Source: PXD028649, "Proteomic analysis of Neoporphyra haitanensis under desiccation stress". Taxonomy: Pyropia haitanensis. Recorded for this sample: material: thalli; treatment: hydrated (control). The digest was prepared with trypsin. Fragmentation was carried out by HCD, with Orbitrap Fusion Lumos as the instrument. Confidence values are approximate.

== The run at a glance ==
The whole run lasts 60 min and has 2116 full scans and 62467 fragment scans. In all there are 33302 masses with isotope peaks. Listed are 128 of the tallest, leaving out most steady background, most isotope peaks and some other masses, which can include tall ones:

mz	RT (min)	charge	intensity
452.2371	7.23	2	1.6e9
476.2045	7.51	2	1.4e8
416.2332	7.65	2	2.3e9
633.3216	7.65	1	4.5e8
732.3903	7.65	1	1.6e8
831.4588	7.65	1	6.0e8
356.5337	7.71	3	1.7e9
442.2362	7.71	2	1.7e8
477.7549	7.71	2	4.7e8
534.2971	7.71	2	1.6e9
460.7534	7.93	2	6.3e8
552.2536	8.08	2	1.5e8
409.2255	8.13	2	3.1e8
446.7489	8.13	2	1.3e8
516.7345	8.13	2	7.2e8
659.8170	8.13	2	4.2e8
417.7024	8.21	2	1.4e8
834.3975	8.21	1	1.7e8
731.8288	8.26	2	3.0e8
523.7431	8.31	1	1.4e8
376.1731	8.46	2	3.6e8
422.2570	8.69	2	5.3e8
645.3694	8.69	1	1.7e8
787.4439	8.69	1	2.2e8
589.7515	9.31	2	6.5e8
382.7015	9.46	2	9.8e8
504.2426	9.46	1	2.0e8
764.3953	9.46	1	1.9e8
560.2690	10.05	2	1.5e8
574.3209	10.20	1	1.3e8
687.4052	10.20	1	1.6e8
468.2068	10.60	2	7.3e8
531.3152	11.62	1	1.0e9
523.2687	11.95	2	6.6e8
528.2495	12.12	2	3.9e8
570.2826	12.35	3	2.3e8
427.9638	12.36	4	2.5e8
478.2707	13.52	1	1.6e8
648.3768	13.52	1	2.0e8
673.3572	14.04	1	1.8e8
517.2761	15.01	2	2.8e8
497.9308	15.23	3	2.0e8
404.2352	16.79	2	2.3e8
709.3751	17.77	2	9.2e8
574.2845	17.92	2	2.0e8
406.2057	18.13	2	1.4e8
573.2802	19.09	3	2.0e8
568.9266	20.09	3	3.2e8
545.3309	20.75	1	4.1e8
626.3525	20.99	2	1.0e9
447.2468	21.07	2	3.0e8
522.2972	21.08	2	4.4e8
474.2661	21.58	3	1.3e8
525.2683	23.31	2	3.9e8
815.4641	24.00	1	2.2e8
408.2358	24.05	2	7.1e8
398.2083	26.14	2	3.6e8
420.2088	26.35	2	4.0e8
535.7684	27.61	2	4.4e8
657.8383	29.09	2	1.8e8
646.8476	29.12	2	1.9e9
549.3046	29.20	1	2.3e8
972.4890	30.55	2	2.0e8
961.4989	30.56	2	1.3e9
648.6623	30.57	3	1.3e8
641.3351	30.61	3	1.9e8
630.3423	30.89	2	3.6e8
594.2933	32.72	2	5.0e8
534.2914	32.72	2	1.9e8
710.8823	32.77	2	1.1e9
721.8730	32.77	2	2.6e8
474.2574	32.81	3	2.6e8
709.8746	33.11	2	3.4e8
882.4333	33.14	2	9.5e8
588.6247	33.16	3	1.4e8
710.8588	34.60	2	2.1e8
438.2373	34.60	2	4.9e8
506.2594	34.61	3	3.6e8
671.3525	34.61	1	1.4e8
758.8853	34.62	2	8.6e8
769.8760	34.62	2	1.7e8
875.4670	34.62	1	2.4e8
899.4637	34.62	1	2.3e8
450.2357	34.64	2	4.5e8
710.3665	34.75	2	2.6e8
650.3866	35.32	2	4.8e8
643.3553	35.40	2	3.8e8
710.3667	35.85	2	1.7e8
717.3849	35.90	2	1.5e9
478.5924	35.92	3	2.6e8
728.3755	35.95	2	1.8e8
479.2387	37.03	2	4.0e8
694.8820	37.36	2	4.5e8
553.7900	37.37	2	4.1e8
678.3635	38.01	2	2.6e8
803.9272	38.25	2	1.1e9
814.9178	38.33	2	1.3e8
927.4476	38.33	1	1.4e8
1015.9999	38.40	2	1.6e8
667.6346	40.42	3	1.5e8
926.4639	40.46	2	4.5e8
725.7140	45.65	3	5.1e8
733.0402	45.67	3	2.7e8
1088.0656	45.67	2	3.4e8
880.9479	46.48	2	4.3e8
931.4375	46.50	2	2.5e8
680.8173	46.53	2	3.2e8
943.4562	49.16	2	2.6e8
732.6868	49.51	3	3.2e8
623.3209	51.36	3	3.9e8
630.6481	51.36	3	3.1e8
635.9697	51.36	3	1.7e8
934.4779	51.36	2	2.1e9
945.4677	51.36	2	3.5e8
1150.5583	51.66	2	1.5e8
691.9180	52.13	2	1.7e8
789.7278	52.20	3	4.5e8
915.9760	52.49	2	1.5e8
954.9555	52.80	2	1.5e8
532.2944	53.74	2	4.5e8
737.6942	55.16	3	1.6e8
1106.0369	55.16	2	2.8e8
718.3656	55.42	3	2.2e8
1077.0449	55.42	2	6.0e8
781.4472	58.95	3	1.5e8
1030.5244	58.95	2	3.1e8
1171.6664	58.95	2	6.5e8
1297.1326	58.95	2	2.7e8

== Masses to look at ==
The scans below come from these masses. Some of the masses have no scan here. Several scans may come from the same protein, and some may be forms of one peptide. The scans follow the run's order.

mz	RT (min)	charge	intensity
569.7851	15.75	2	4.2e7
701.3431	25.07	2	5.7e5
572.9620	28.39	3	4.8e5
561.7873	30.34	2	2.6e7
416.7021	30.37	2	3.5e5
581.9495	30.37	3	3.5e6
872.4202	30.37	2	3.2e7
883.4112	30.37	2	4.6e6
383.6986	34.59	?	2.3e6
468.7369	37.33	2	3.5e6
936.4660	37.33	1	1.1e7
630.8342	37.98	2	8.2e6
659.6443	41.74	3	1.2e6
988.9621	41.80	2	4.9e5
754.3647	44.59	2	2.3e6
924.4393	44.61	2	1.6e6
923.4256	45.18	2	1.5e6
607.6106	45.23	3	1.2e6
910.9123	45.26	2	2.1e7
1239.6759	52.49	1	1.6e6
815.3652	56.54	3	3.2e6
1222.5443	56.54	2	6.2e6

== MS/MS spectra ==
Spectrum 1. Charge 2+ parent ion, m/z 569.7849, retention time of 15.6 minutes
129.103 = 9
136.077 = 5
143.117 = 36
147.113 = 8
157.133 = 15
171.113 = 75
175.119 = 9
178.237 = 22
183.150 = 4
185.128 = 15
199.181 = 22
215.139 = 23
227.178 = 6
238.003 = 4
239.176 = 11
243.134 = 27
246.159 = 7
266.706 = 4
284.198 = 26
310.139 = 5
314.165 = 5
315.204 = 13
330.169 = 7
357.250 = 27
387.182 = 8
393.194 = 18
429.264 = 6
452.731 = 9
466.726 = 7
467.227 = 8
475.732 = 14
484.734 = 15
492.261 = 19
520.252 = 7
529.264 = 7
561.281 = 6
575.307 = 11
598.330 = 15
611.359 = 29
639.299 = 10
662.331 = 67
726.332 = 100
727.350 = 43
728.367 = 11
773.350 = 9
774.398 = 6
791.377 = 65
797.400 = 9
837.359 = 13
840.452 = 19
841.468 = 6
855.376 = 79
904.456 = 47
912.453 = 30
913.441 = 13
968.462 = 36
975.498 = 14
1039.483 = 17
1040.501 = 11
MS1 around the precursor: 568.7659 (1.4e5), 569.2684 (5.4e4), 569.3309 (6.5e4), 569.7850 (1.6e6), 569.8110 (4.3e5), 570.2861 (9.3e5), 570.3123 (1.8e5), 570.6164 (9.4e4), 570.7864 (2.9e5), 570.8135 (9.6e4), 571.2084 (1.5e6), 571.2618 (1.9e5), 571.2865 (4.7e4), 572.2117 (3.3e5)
Interpretation: VALESM(+15.99)VM(+15.99)AR
Certainty: 99%
Source protein: Ribulose bisphosphate carboxylase large chain (rbcL, Q760R5, Pyropia haitanensis)
Interpreted peaks: 726.332 (y6) | 855.376 (y7) | 171.113 (b2) | 662.331 (y6-CH4SO) | 791.377 (y7-CH4SO) | 904.456 (y8-CH4SO) | 968.462 (y8) | 143.117 (a2) | 243.134 (int LE) | 284.198 (b3) | 215.139 (int LE-CO) | 492.261 (y4) | 393.194 (y3) | 1039.483 (y9) | 157.133 (int AL-CO) | 185.128 (int AL) | 484.734 (y8(2+)) | 475.732 (y8-H2O(2+)) | 975.498 (y9-CH4SO) | 837.359 (y7-H2O) | 728.367 (b7-H2O) | 639.299 (y5) | 175.119 (y1) | 452.731 (y8-CH4SO(2+)) | 330.169 (int LES) | 520.252 (y9(2+)) | 246.159 (y2) | 561.281 (p-NH3(2+))

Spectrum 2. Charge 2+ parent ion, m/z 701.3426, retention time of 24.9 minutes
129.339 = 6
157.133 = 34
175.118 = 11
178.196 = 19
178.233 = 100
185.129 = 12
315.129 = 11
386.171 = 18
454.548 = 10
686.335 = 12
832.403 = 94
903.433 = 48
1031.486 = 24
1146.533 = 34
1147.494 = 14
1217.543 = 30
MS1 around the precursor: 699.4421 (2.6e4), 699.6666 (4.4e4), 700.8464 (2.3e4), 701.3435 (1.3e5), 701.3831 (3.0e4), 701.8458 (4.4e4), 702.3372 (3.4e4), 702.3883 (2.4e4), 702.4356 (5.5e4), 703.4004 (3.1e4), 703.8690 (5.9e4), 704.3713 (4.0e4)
Interpretation: AIADGAAPSEAWSR
Certainty: 90%
Source protein: Photosystem II CP47 reaction center protein (psbB, Q1XDG4, Pyropia yezoensis)
Interpreted peaks: 832.403 (y7) | 903.433 (y8) | 1146.533 (y11) | 157.133 (a2) | 1217.543 (y12) | 1031.486 (y10) | 185.129 (b2) | 315.129 (int ADGA) | 175.118 (y1)

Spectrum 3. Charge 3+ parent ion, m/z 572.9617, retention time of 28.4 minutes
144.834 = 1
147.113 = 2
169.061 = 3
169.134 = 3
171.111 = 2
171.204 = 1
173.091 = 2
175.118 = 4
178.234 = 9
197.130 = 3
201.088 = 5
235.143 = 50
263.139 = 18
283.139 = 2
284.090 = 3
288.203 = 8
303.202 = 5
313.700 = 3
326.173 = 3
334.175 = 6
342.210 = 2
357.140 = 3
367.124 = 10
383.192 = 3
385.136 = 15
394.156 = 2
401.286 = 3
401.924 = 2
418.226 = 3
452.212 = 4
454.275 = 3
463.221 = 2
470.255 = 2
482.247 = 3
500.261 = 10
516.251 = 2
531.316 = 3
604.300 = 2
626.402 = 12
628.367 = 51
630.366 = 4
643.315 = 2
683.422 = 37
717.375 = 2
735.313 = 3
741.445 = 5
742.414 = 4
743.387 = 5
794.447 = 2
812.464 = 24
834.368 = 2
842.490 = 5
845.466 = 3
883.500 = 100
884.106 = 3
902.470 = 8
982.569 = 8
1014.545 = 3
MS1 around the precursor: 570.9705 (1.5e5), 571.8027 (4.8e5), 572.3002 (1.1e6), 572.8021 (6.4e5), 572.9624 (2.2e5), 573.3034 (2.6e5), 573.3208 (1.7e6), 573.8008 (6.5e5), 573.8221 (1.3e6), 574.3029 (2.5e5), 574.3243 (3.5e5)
Interpretation: N(+0.98)EGRNYVAEGPQILR
Certainty: 55%
Other candidates: NEGRN(+0.98)YVAEGPQILR (35%)
Source protein: Ribulose bisphosphate carboxylase large chain (rbcL, Q760R5, Pyropia haitanensis)
Interpreted peaks (top candidate): 883.500 (y8) | 235.143 (int YV-CO) | 683.422 (y6) | 812.464 (y7) | 263.139 (int YV) | 626.402 (y5) | 982.569 (y9) | 288.203 (y2) | 334.175 (int YVA) | 201.088 (int AE) | 175.118 (y1) | 313.700 (y5(2+)) | 401.286 (y3) | 284.090 (b3-H2O) | 735.313 (b6) | 794.447 (y7-H2O) | 283.139 (int GPQ) | 463.221 (int YVAE) | 834.368 (b7) | 173.091 (int AE-CO) | 342.210 (y6(2+))

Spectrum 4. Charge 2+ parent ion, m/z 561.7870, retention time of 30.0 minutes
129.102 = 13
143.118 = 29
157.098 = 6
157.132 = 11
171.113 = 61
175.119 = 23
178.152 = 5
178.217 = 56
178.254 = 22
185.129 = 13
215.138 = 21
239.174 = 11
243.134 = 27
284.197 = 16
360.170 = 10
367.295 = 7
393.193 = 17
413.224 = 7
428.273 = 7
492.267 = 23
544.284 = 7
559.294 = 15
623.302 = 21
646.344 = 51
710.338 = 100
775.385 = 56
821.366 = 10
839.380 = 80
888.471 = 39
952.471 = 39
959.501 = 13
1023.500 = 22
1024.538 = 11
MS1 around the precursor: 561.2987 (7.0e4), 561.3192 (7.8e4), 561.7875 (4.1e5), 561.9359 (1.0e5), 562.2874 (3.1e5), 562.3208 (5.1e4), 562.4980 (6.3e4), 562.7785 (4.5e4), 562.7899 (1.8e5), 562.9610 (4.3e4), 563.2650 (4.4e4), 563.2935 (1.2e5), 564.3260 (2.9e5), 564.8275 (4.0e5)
Compared with scan 1, the neutral mass is about 16.00 Da lighter. Shared peaks include scan 1's b2, b3, y1, y3 and y4. Moved by the same mass: scan 1's y5 to 623.302, y6 to 710.338, y7 to 839.380, y8 to 952.471, y9 to 1023.500.
Interpretation: VALESMVM(+15.99)AR
Certainty: 98%
Source protein: Ribulose bisphosphate carboxylase large chain (rbcL, Q760R5, Pyropia haitanensis)
Interpreted peaks: 710.338 (y6) | 839.380 (y7) | 171.113 (b2) | 952.471 (y8) | 143.118 (a2) | 243.134 (int LE) | 175.119 (y1) | 492.267 (y4) | 1023.500 (y9) | 623.302 (y5) | 215.138 (int LE-CO) | 393.193 (y3) | 284.197 (b3) | 959.501 (y9-CH4SO) | 185.129 (int AL) | 157.132 (int AL-CO) | 821.366 (y7-H2O)

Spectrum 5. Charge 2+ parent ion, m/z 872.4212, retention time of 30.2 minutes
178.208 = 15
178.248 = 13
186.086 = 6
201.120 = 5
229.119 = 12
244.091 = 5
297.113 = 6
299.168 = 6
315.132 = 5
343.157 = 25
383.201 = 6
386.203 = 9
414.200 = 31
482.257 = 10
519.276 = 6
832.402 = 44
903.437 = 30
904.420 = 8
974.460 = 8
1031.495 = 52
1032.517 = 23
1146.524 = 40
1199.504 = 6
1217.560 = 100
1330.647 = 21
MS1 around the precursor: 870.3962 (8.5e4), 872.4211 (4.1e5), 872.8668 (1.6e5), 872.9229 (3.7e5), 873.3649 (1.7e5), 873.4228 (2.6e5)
Compared with scan 2, this peptide measures about 342.16 Da heavier. Recurring here: scan 2's y7, y8, y10, y11 and y12.
Interpretation: VENAIADGAAPSEAWSR
Certainty: 99%
Source protein: Photosystem II CP47 reaction center protein (psbB, Q1XDG4, Pyropia yezoensis)
Interpreted peaks: 1217.560 (y12) | 1031.495 (y10) | 832.402 (y7) | 1146.524 (y11) | 414.200 (b4) | 903.437 (y8) | 1330.647 (y13) | 229.119 (b2) | 386.203 (a4) | 315.132 (int ENA)

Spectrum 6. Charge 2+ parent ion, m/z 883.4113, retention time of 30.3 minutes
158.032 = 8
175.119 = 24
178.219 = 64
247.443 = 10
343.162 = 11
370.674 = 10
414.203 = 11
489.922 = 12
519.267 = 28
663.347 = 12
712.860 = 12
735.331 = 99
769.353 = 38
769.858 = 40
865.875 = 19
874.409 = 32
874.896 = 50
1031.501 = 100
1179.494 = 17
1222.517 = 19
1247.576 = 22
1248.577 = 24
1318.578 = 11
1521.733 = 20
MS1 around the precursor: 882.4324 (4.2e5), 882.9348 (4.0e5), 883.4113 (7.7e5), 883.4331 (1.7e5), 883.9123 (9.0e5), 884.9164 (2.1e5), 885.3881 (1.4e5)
Interpretation: VENAIADGAAPSEAWSR with a sodium ion in place of a proton (+21.982 Da); the site is not settled
Certainty: 40%
Source protein: Photosystem II CP47 reaction center protein (psbB, Q1XDG4, Pyropia yezoensis), if the peptide is right
Interpreted peaks: 1031.501 (y10) | 735.331 (b7) | 874.896 (p-NH3(2+)) | 769.858 (y15(2+) iso1) | 769.353 (y15(2+)) | 874.409 (p-H2O(2+)) | 519.267 (y4) | 175.119 (y1) | 1248.577 (b13 iso1) | 1247.576 (b13) | 1222.517 (y12-NH3) | 1318.578 (b14) | 414.203 (b4) | 343.162 (b3)

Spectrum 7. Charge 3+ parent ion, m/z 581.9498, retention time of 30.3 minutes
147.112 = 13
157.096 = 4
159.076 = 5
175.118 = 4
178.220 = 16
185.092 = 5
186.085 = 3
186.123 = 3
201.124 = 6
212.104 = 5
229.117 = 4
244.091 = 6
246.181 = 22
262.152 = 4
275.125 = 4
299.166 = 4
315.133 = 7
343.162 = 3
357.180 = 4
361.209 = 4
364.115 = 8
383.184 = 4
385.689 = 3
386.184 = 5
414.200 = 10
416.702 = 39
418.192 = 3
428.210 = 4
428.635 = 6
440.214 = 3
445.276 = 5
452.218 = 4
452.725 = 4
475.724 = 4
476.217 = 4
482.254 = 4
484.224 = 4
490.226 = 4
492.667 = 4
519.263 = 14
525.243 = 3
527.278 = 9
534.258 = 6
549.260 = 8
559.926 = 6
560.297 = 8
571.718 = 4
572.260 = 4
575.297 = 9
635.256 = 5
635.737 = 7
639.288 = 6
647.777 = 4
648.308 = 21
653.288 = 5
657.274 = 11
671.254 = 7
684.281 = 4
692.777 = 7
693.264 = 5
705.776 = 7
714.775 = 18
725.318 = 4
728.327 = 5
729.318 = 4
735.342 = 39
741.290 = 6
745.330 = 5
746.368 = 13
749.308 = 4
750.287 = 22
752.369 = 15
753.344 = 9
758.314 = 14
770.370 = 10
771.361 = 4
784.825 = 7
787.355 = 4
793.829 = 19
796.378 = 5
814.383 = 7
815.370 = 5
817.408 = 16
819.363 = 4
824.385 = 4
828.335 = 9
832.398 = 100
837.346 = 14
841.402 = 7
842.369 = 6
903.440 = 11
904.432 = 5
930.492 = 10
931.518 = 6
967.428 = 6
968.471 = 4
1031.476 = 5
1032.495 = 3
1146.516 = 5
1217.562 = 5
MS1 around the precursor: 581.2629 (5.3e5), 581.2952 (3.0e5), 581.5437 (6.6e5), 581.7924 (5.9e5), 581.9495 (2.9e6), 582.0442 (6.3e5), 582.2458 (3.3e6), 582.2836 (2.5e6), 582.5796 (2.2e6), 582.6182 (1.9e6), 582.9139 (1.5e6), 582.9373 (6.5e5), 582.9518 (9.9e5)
The same neutral mass as scan 5, at another charge and at about the same time. Shared peaks include scan 5's b2, b4, y7, y8, y10, y11 and y12.
Interpretation: VENAIADGAAPSEAWSR
Certainty: 99%
Source protein: Photosystem II CP47 reaction center protein (psbB, Q1XDG4, Pyropia yezoensis)
Interpreted peaks: 832.398 (y7) | 416.702 (y7(2+)) | 735.342 (y6) | 648.308 (y5) | 752.369 (b8-H2O) | 519.263 (y4) | 903.440 (y8) | 770.370 (b8) | 414.200 (b4) | 753.344 (b8-NH3) | 527.278 (b5) | 814.383 (y7-H2O) | 841.402 (b9) | 201.124 (a2) | 244.091 (int EN) | 815.370 (y7-NH3) | 185.092 (int PS) | 1031.476 (y10) | 1146.516 (y11) | 1217.562 (y12) | 175.118 (y1) | 229.117 (b2) | 824.385 (b9-NH3) | 262.152 (y2) | 157.096 (int PS-CO) | 428.210 (int ENAI) | 452.218 (y8(2+)) | 343.162 (b3) | 186.085 (int NA)

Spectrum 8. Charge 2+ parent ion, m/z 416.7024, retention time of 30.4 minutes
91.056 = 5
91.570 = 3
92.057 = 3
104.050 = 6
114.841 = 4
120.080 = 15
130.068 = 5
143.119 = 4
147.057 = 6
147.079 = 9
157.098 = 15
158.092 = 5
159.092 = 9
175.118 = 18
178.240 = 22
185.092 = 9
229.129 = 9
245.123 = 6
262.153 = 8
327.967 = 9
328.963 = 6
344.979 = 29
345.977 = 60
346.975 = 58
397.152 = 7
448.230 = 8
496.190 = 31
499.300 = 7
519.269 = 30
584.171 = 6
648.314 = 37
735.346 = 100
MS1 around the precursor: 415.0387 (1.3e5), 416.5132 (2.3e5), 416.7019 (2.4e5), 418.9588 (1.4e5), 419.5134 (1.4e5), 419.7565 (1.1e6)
Against scan 7, the neutral mass is about 911.44 Da lighter. The two peak together, so the shorter may have broken off the longer in the ion source. Recurring here: that scan's y1, y2, y4, y5 and y6.
Interpretation: PSEAWSR
Certainty: 99%
Source protein: Photosystem II CP47 reaction center protein (psbB, Q1XDG4, Pyropia yezoensis)
Interpreted peaks: 735.346 (y6) | 648.314 (y5) | 519.269 (y4) | 175.118 (y1) | 157.098 (a2) | 159.092 (imm(W)) | 185.092 (b2) | 262.153 (y2) | 448.230 (y3) | 245.123 (y2-NH3) | 158.092 (y1-NH3)

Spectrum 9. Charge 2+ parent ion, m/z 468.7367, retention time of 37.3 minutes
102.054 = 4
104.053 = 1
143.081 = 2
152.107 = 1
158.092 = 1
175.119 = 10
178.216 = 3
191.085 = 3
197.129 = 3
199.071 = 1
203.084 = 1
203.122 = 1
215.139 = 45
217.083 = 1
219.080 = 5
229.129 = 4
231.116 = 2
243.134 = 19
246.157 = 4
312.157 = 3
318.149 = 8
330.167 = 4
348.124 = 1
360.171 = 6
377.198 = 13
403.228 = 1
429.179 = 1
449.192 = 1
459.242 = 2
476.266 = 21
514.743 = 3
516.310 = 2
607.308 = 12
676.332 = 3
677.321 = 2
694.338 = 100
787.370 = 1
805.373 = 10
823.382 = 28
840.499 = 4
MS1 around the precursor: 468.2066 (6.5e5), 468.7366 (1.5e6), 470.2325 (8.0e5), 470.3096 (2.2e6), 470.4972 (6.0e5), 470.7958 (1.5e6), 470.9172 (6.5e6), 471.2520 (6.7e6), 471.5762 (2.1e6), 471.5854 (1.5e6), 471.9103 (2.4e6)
Interpretation: LESMVMAR
Certainty: 99%
Source protein: Ribulose bisphosphate carboxylase large chain (rbcL, Q760R5, Pyropia haitanensis)
Interpreted peaks: 694.338 (y6) | 215.139 (a2) | 823.382 (y7) | 476.266 (y4) | 243.134 (b2) | 377.198 (y3) | 607.308 (y5) | 805.373 (y7-H2O) | 175.119 (y1) | 318.149 (int SMV) | 360.171 (y3-NH3) | 219.080 (int SM) | 330.167 (b3) | 246.157 (y2) | 229.129 (y2-NH3) | 102.054 (imm(E)) | 191.085 (int SM-CO) | 312.157 (b3-H2O) | 676.332 (y6-H2O) | 231.116 (int MV) | 459.242 (y4-NH3) | 158.092 (y1-NH3) | 104.053 (imm(M)) | 449.192 (int SMVM) | 203.122 (int MV-CO) | 199.071 (int ES-H2O) | 203.084 (int MA) | 217.083 (int ES) | 348.124 (int ESM)

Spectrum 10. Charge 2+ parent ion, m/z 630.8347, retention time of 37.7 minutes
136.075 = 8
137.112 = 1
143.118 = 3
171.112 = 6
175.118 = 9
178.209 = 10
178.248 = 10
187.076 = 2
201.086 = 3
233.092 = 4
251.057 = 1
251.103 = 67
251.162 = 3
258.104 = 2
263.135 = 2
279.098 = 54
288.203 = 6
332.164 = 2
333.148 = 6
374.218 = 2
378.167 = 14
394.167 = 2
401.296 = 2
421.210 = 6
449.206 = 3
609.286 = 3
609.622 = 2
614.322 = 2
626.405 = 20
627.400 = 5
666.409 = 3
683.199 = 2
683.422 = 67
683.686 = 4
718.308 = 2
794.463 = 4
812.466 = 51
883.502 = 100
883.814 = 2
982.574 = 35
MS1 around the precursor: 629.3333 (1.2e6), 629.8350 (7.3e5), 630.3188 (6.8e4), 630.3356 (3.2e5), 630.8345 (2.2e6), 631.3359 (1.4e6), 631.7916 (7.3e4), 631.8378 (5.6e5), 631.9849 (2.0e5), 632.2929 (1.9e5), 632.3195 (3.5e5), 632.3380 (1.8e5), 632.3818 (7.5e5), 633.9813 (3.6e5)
Interpretation: N(+0.98)YVAEGPQILR
Certainty: 98%
Source protein: Ribulose bisphosphate carboxylase large chain (rbcL, Q760R5, Pyropia haitanensis)
Interpreted peaks: 883.502 (y8) | 251.103 (a2) | 683.422 (y6) | 279.098 (b2) | 812.466 (y7) | 982.574 (y9) | 626.405 (y5) | 378.167 (b3) | 175.118 (y1) | 136.075 (imm(Y)) | 421.210 (a4) | 288.203 (y2) | 171.112 (int VA) | 794.463 (y7-H2O) | 449.206 (b4) | 143.118 (int VA-CO) | 201.086 (int AE)

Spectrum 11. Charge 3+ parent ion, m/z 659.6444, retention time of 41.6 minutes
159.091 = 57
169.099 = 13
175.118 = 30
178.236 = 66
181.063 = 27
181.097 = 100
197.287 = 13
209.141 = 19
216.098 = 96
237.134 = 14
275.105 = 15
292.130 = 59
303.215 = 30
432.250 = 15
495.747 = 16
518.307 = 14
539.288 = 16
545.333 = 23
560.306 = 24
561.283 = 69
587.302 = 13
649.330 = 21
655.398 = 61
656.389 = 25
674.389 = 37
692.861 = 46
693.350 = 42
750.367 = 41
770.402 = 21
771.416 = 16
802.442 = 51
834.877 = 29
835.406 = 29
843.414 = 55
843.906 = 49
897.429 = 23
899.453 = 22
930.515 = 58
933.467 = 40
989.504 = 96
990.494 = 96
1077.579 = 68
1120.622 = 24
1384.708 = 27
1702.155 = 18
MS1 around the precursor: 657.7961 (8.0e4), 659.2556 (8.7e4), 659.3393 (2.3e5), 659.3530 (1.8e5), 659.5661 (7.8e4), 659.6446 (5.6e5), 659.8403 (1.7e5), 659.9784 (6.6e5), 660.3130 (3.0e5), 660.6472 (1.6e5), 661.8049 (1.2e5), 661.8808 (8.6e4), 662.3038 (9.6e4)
Interpretation: YQWDSGYFQQEIEKR
Certainty: 99%
Source protein: Photosystem II CP47 reaction center protein (psbB, Q1XDG4, Pyropia yezoensis)
Interpreted peaks: 1077.579 (y8) | 292.130 (b2) | 930.515 (y7) | 159.091 (imm(W)) | 843.414 (y13(2+)) | 802.442 (y6) | 750.367 (y12(2+)) | 674.389 (y5) | 303.215 (y2) | 175.118 (y1) | 834.877 (y13-NH3(2+)) | 1384.708 (y11) | 545.333 (y4) | 649.330 (y10(2+)) | 539.288 (y8(2+)) | 432.250 (y3) | 275.105 (b2-NH3)

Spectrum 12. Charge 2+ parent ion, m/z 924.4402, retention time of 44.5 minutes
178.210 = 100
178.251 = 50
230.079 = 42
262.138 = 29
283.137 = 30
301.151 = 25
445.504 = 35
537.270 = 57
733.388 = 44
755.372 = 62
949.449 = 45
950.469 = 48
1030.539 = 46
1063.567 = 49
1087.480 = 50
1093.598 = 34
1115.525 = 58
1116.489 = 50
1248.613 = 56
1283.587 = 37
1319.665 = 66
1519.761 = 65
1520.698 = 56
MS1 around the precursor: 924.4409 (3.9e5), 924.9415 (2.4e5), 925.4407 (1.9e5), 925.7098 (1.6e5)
Interpretation: unidentified

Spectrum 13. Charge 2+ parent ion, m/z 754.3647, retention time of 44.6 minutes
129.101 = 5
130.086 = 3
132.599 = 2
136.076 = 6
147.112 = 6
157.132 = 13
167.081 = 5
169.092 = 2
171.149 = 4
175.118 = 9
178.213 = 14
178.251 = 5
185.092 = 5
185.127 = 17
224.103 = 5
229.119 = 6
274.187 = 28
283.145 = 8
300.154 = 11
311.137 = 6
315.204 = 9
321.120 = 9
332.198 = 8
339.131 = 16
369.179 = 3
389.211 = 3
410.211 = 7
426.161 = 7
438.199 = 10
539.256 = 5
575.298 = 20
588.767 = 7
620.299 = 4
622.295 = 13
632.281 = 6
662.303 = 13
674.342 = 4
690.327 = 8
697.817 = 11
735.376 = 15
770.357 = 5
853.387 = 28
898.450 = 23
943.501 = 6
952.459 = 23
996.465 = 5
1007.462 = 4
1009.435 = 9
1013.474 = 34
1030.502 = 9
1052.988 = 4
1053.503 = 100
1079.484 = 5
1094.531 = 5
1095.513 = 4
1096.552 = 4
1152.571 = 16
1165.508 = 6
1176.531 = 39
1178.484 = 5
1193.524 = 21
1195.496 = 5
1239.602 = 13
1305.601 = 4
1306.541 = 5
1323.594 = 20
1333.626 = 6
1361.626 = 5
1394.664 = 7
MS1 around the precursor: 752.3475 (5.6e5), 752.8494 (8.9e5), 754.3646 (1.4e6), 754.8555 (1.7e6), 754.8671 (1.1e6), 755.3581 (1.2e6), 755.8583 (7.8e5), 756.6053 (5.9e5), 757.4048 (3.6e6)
Interpretation: unassigned

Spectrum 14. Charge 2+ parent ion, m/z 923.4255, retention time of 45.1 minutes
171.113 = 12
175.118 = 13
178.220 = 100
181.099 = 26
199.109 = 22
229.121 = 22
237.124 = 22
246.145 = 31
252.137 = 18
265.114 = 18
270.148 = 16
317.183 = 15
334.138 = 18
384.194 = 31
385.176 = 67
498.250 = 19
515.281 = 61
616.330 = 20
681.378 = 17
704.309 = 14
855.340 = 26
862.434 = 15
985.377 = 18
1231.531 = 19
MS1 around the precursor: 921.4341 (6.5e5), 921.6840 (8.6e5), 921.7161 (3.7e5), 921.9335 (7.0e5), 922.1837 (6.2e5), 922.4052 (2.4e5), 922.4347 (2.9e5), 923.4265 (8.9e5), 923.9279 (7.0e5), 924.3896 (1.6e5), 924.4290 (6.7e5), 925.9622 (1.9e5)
Interpretation: YTSTDTADFVETPTANI
Certainty: 90%
Source protein: Ribulose bisphosphate carboxylase large chain (rbcL, Q760R5, Pyropia haitanensis)
Interpreted peaks: 515.281 (y5) | 246.145 (y2) | 855.340 (b8) | 237.124 (a2) | 229.121 (y2-NH3) | 616.330 (y6) | 498.250 (y5-NH3) | 265.114 (b2) | 334.138 (b3-H2O) | 317.183 (y3)

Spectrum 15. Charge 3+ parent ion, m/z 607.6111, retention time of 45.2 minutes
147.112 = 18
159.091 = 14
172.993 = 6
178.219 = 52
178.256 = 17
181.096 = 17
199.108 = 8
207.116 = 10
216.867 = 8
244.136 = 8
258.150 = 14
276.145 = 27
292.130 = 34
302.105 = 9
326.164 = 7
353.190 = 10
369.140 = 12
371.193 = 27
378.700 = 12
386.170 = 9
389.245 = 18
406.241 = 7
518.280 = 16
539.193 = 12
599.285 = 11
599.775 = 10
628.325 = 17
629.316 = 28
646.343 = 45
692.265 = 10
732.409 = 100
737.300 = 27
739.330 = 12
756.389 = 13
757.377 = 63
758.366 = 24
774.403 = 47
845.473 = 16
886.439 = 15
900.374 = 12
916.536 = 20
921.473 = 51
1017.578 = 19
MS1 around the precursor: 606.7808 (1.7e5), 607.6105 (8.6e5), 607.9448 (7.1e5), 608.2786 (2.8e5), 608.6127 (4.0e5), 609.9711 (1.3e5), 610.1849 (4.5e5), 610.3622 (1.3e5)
Compared with scan 11, the neutral mass is about 156.10 Da lighter. The peaks in common include that scan's b2. Shifted by that mass: scan 11's y2 to 147.112 (y1 here), y5 to 518.280 (y4 here), y6 to 646.343 (y5 here), y7 to 774.403 (y6 here), y8 to 921.473 (y7 here).
Interpretation: YQWDSGYFQQEIEK
Certainty: 99%
Source protein: Photosystem II CP47 reaction center protein (psbB, Q1XDG4, Pyropia yezoensis)
Interpreted peaks: 757.377 (y6-NH3) | 921.473 (y7) | 774.403 (y6) | 646.343 (y5) | 292.130 (b2) | 629.316 (y5-NH3) | 371.193 (int QEI) | 737.300 (b6) | 389.245 (y3) | 147.112 (y1) | 628.325 (y5-H2O) | 518.280 (y4) | 258.150 (y2-H2O) | 159.091 (imm(W)) | 756.389 (y6-H2O) | 378.700 (y6-H2O(2+)) | 386.170 (int QQE)

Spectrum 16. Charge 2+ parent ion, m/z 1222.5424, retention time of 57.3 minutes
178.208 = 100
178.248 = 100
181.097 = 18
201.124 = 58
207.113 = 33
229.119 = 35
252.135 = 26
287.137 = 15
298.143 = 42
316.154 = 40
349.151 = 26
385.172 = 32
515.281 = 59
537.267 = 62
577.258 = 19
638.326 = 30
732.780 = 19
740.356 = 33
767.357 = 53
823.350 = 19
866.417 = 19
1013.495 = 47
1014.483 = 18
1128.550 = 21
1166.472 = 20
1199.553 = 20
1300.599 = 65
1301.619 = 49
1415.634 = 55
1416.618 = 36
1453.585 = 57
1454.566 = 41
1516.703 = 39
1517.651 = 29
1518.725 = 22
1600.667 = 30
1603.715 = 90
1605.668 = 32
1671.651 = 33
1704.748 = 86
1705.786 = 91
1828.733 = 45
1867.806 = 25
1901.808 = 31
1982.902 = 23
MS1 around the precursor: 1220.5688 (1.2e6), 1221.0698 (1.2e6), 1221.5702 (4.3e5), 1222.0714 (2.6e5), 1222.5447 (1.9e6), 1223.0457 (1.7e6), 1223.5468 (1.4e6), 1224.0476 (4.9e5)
Interpretation: DISFNYTSTDTADFVETPTANI, carrying a sodium ion in place of a proton (+21.982 Da) at an undetermined site
Certainty: 90%
Source protein: Ribulose bisphosphate carboxylase large chain (rbcL, Q760R5, Pyropia haitanensis)
Interpreted peaks: 1603.715 (y15) | 1704.748 (y16) | 1300.599 (y12) | 515.281 (y5) | 201.124 (a2) | 1415.634 (y13) | 767.357 (y7) | 1013.495 (y9) | 1828.733 (b16) | 298.143 (b3-H2O) | 316.154 (b3) | 1516.703 (y14) | 229.119 (b2) | 349.151 (int SFN) | 1867.806 (y17) | 1199.553 (y11) | 866.417 (y8) | 823.350 (b7-H2O) | 577.258 (b5)

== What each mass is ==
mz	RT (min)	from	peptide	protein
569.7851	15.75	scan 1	VALESM(+15.99)VM(+15.99)AR	rbcL
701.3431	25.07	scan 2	AIADGAAPSEAWSR	psbB
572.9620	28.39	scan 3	N(+0.98)EGRNYVAEGPQILR (uncertain)	rbcL
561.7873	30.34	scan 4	VALESMVM(+15.99)AR	rbcL
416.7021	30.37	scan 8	PSEAWSR	psbB
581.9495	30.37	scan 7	VENAIADGAAPSEAWSR	psbB
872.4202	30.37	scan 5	VENAIADGAAPSEAWSR	psbB
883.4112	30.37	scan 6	VENAIADGAAPSEAWSR + a sodium ion in place of a proton (+21.982 Da) (site open) (only a guess)	psbB, if the peptide is right
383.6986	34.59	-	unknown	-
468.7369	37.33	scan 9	LESMVMAR	rbcL
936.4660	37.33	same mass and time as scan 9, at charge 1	LESMVMAR	rbcL
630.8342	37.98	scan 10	N(+0.98)YVAEGPQILR	rbcL
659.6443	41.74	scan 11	YQWDSGYFQQEIEKR	psbB
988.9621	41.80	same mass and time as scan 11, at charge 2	YQWDSGYFQQEIEKR	psbB
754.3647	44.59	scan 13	unknown	-
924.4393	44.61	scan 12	unknown	-
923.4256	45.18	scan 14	YTSTDTADFVETPTANI	rbcL
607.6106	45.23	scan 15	YQWDSGYFQQEIEK	psbB
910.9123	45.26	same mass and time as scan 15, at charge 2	YQWDSGYFQQEIEK	psbB
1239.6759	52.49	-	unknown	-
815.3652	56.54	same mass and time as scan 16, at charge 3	DISFNYTSTDTADFVETPTANI plus a sodium ion in place of a proton (+21.982 Da), site not determined	rbcL
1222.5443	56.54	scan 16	DISFNYTSTDTADFVETPTANI plus a sodium ion in place of a proton (+21.982 Da), site not determined	rbcL

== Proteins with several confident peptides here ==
- Scans 1, 3, 4, 9, 10, 14 and 16: 6 peptides of Ribulose bisphosphate carboxylase large chain (rbcL, Q760R5, Pyropia haitanensis). These scans cover residues 425-449 and 467-488 of its 488 residues.
- Scans 2, 5, 7, 8, 11 and 15: 5 peptides of Photosystem II CP47 reaction center protein (psbB, Q1XDG4, Pyropia yezoensis). These scans cover residues 273-304 of its 509 residues. Scan 6 may belong here too.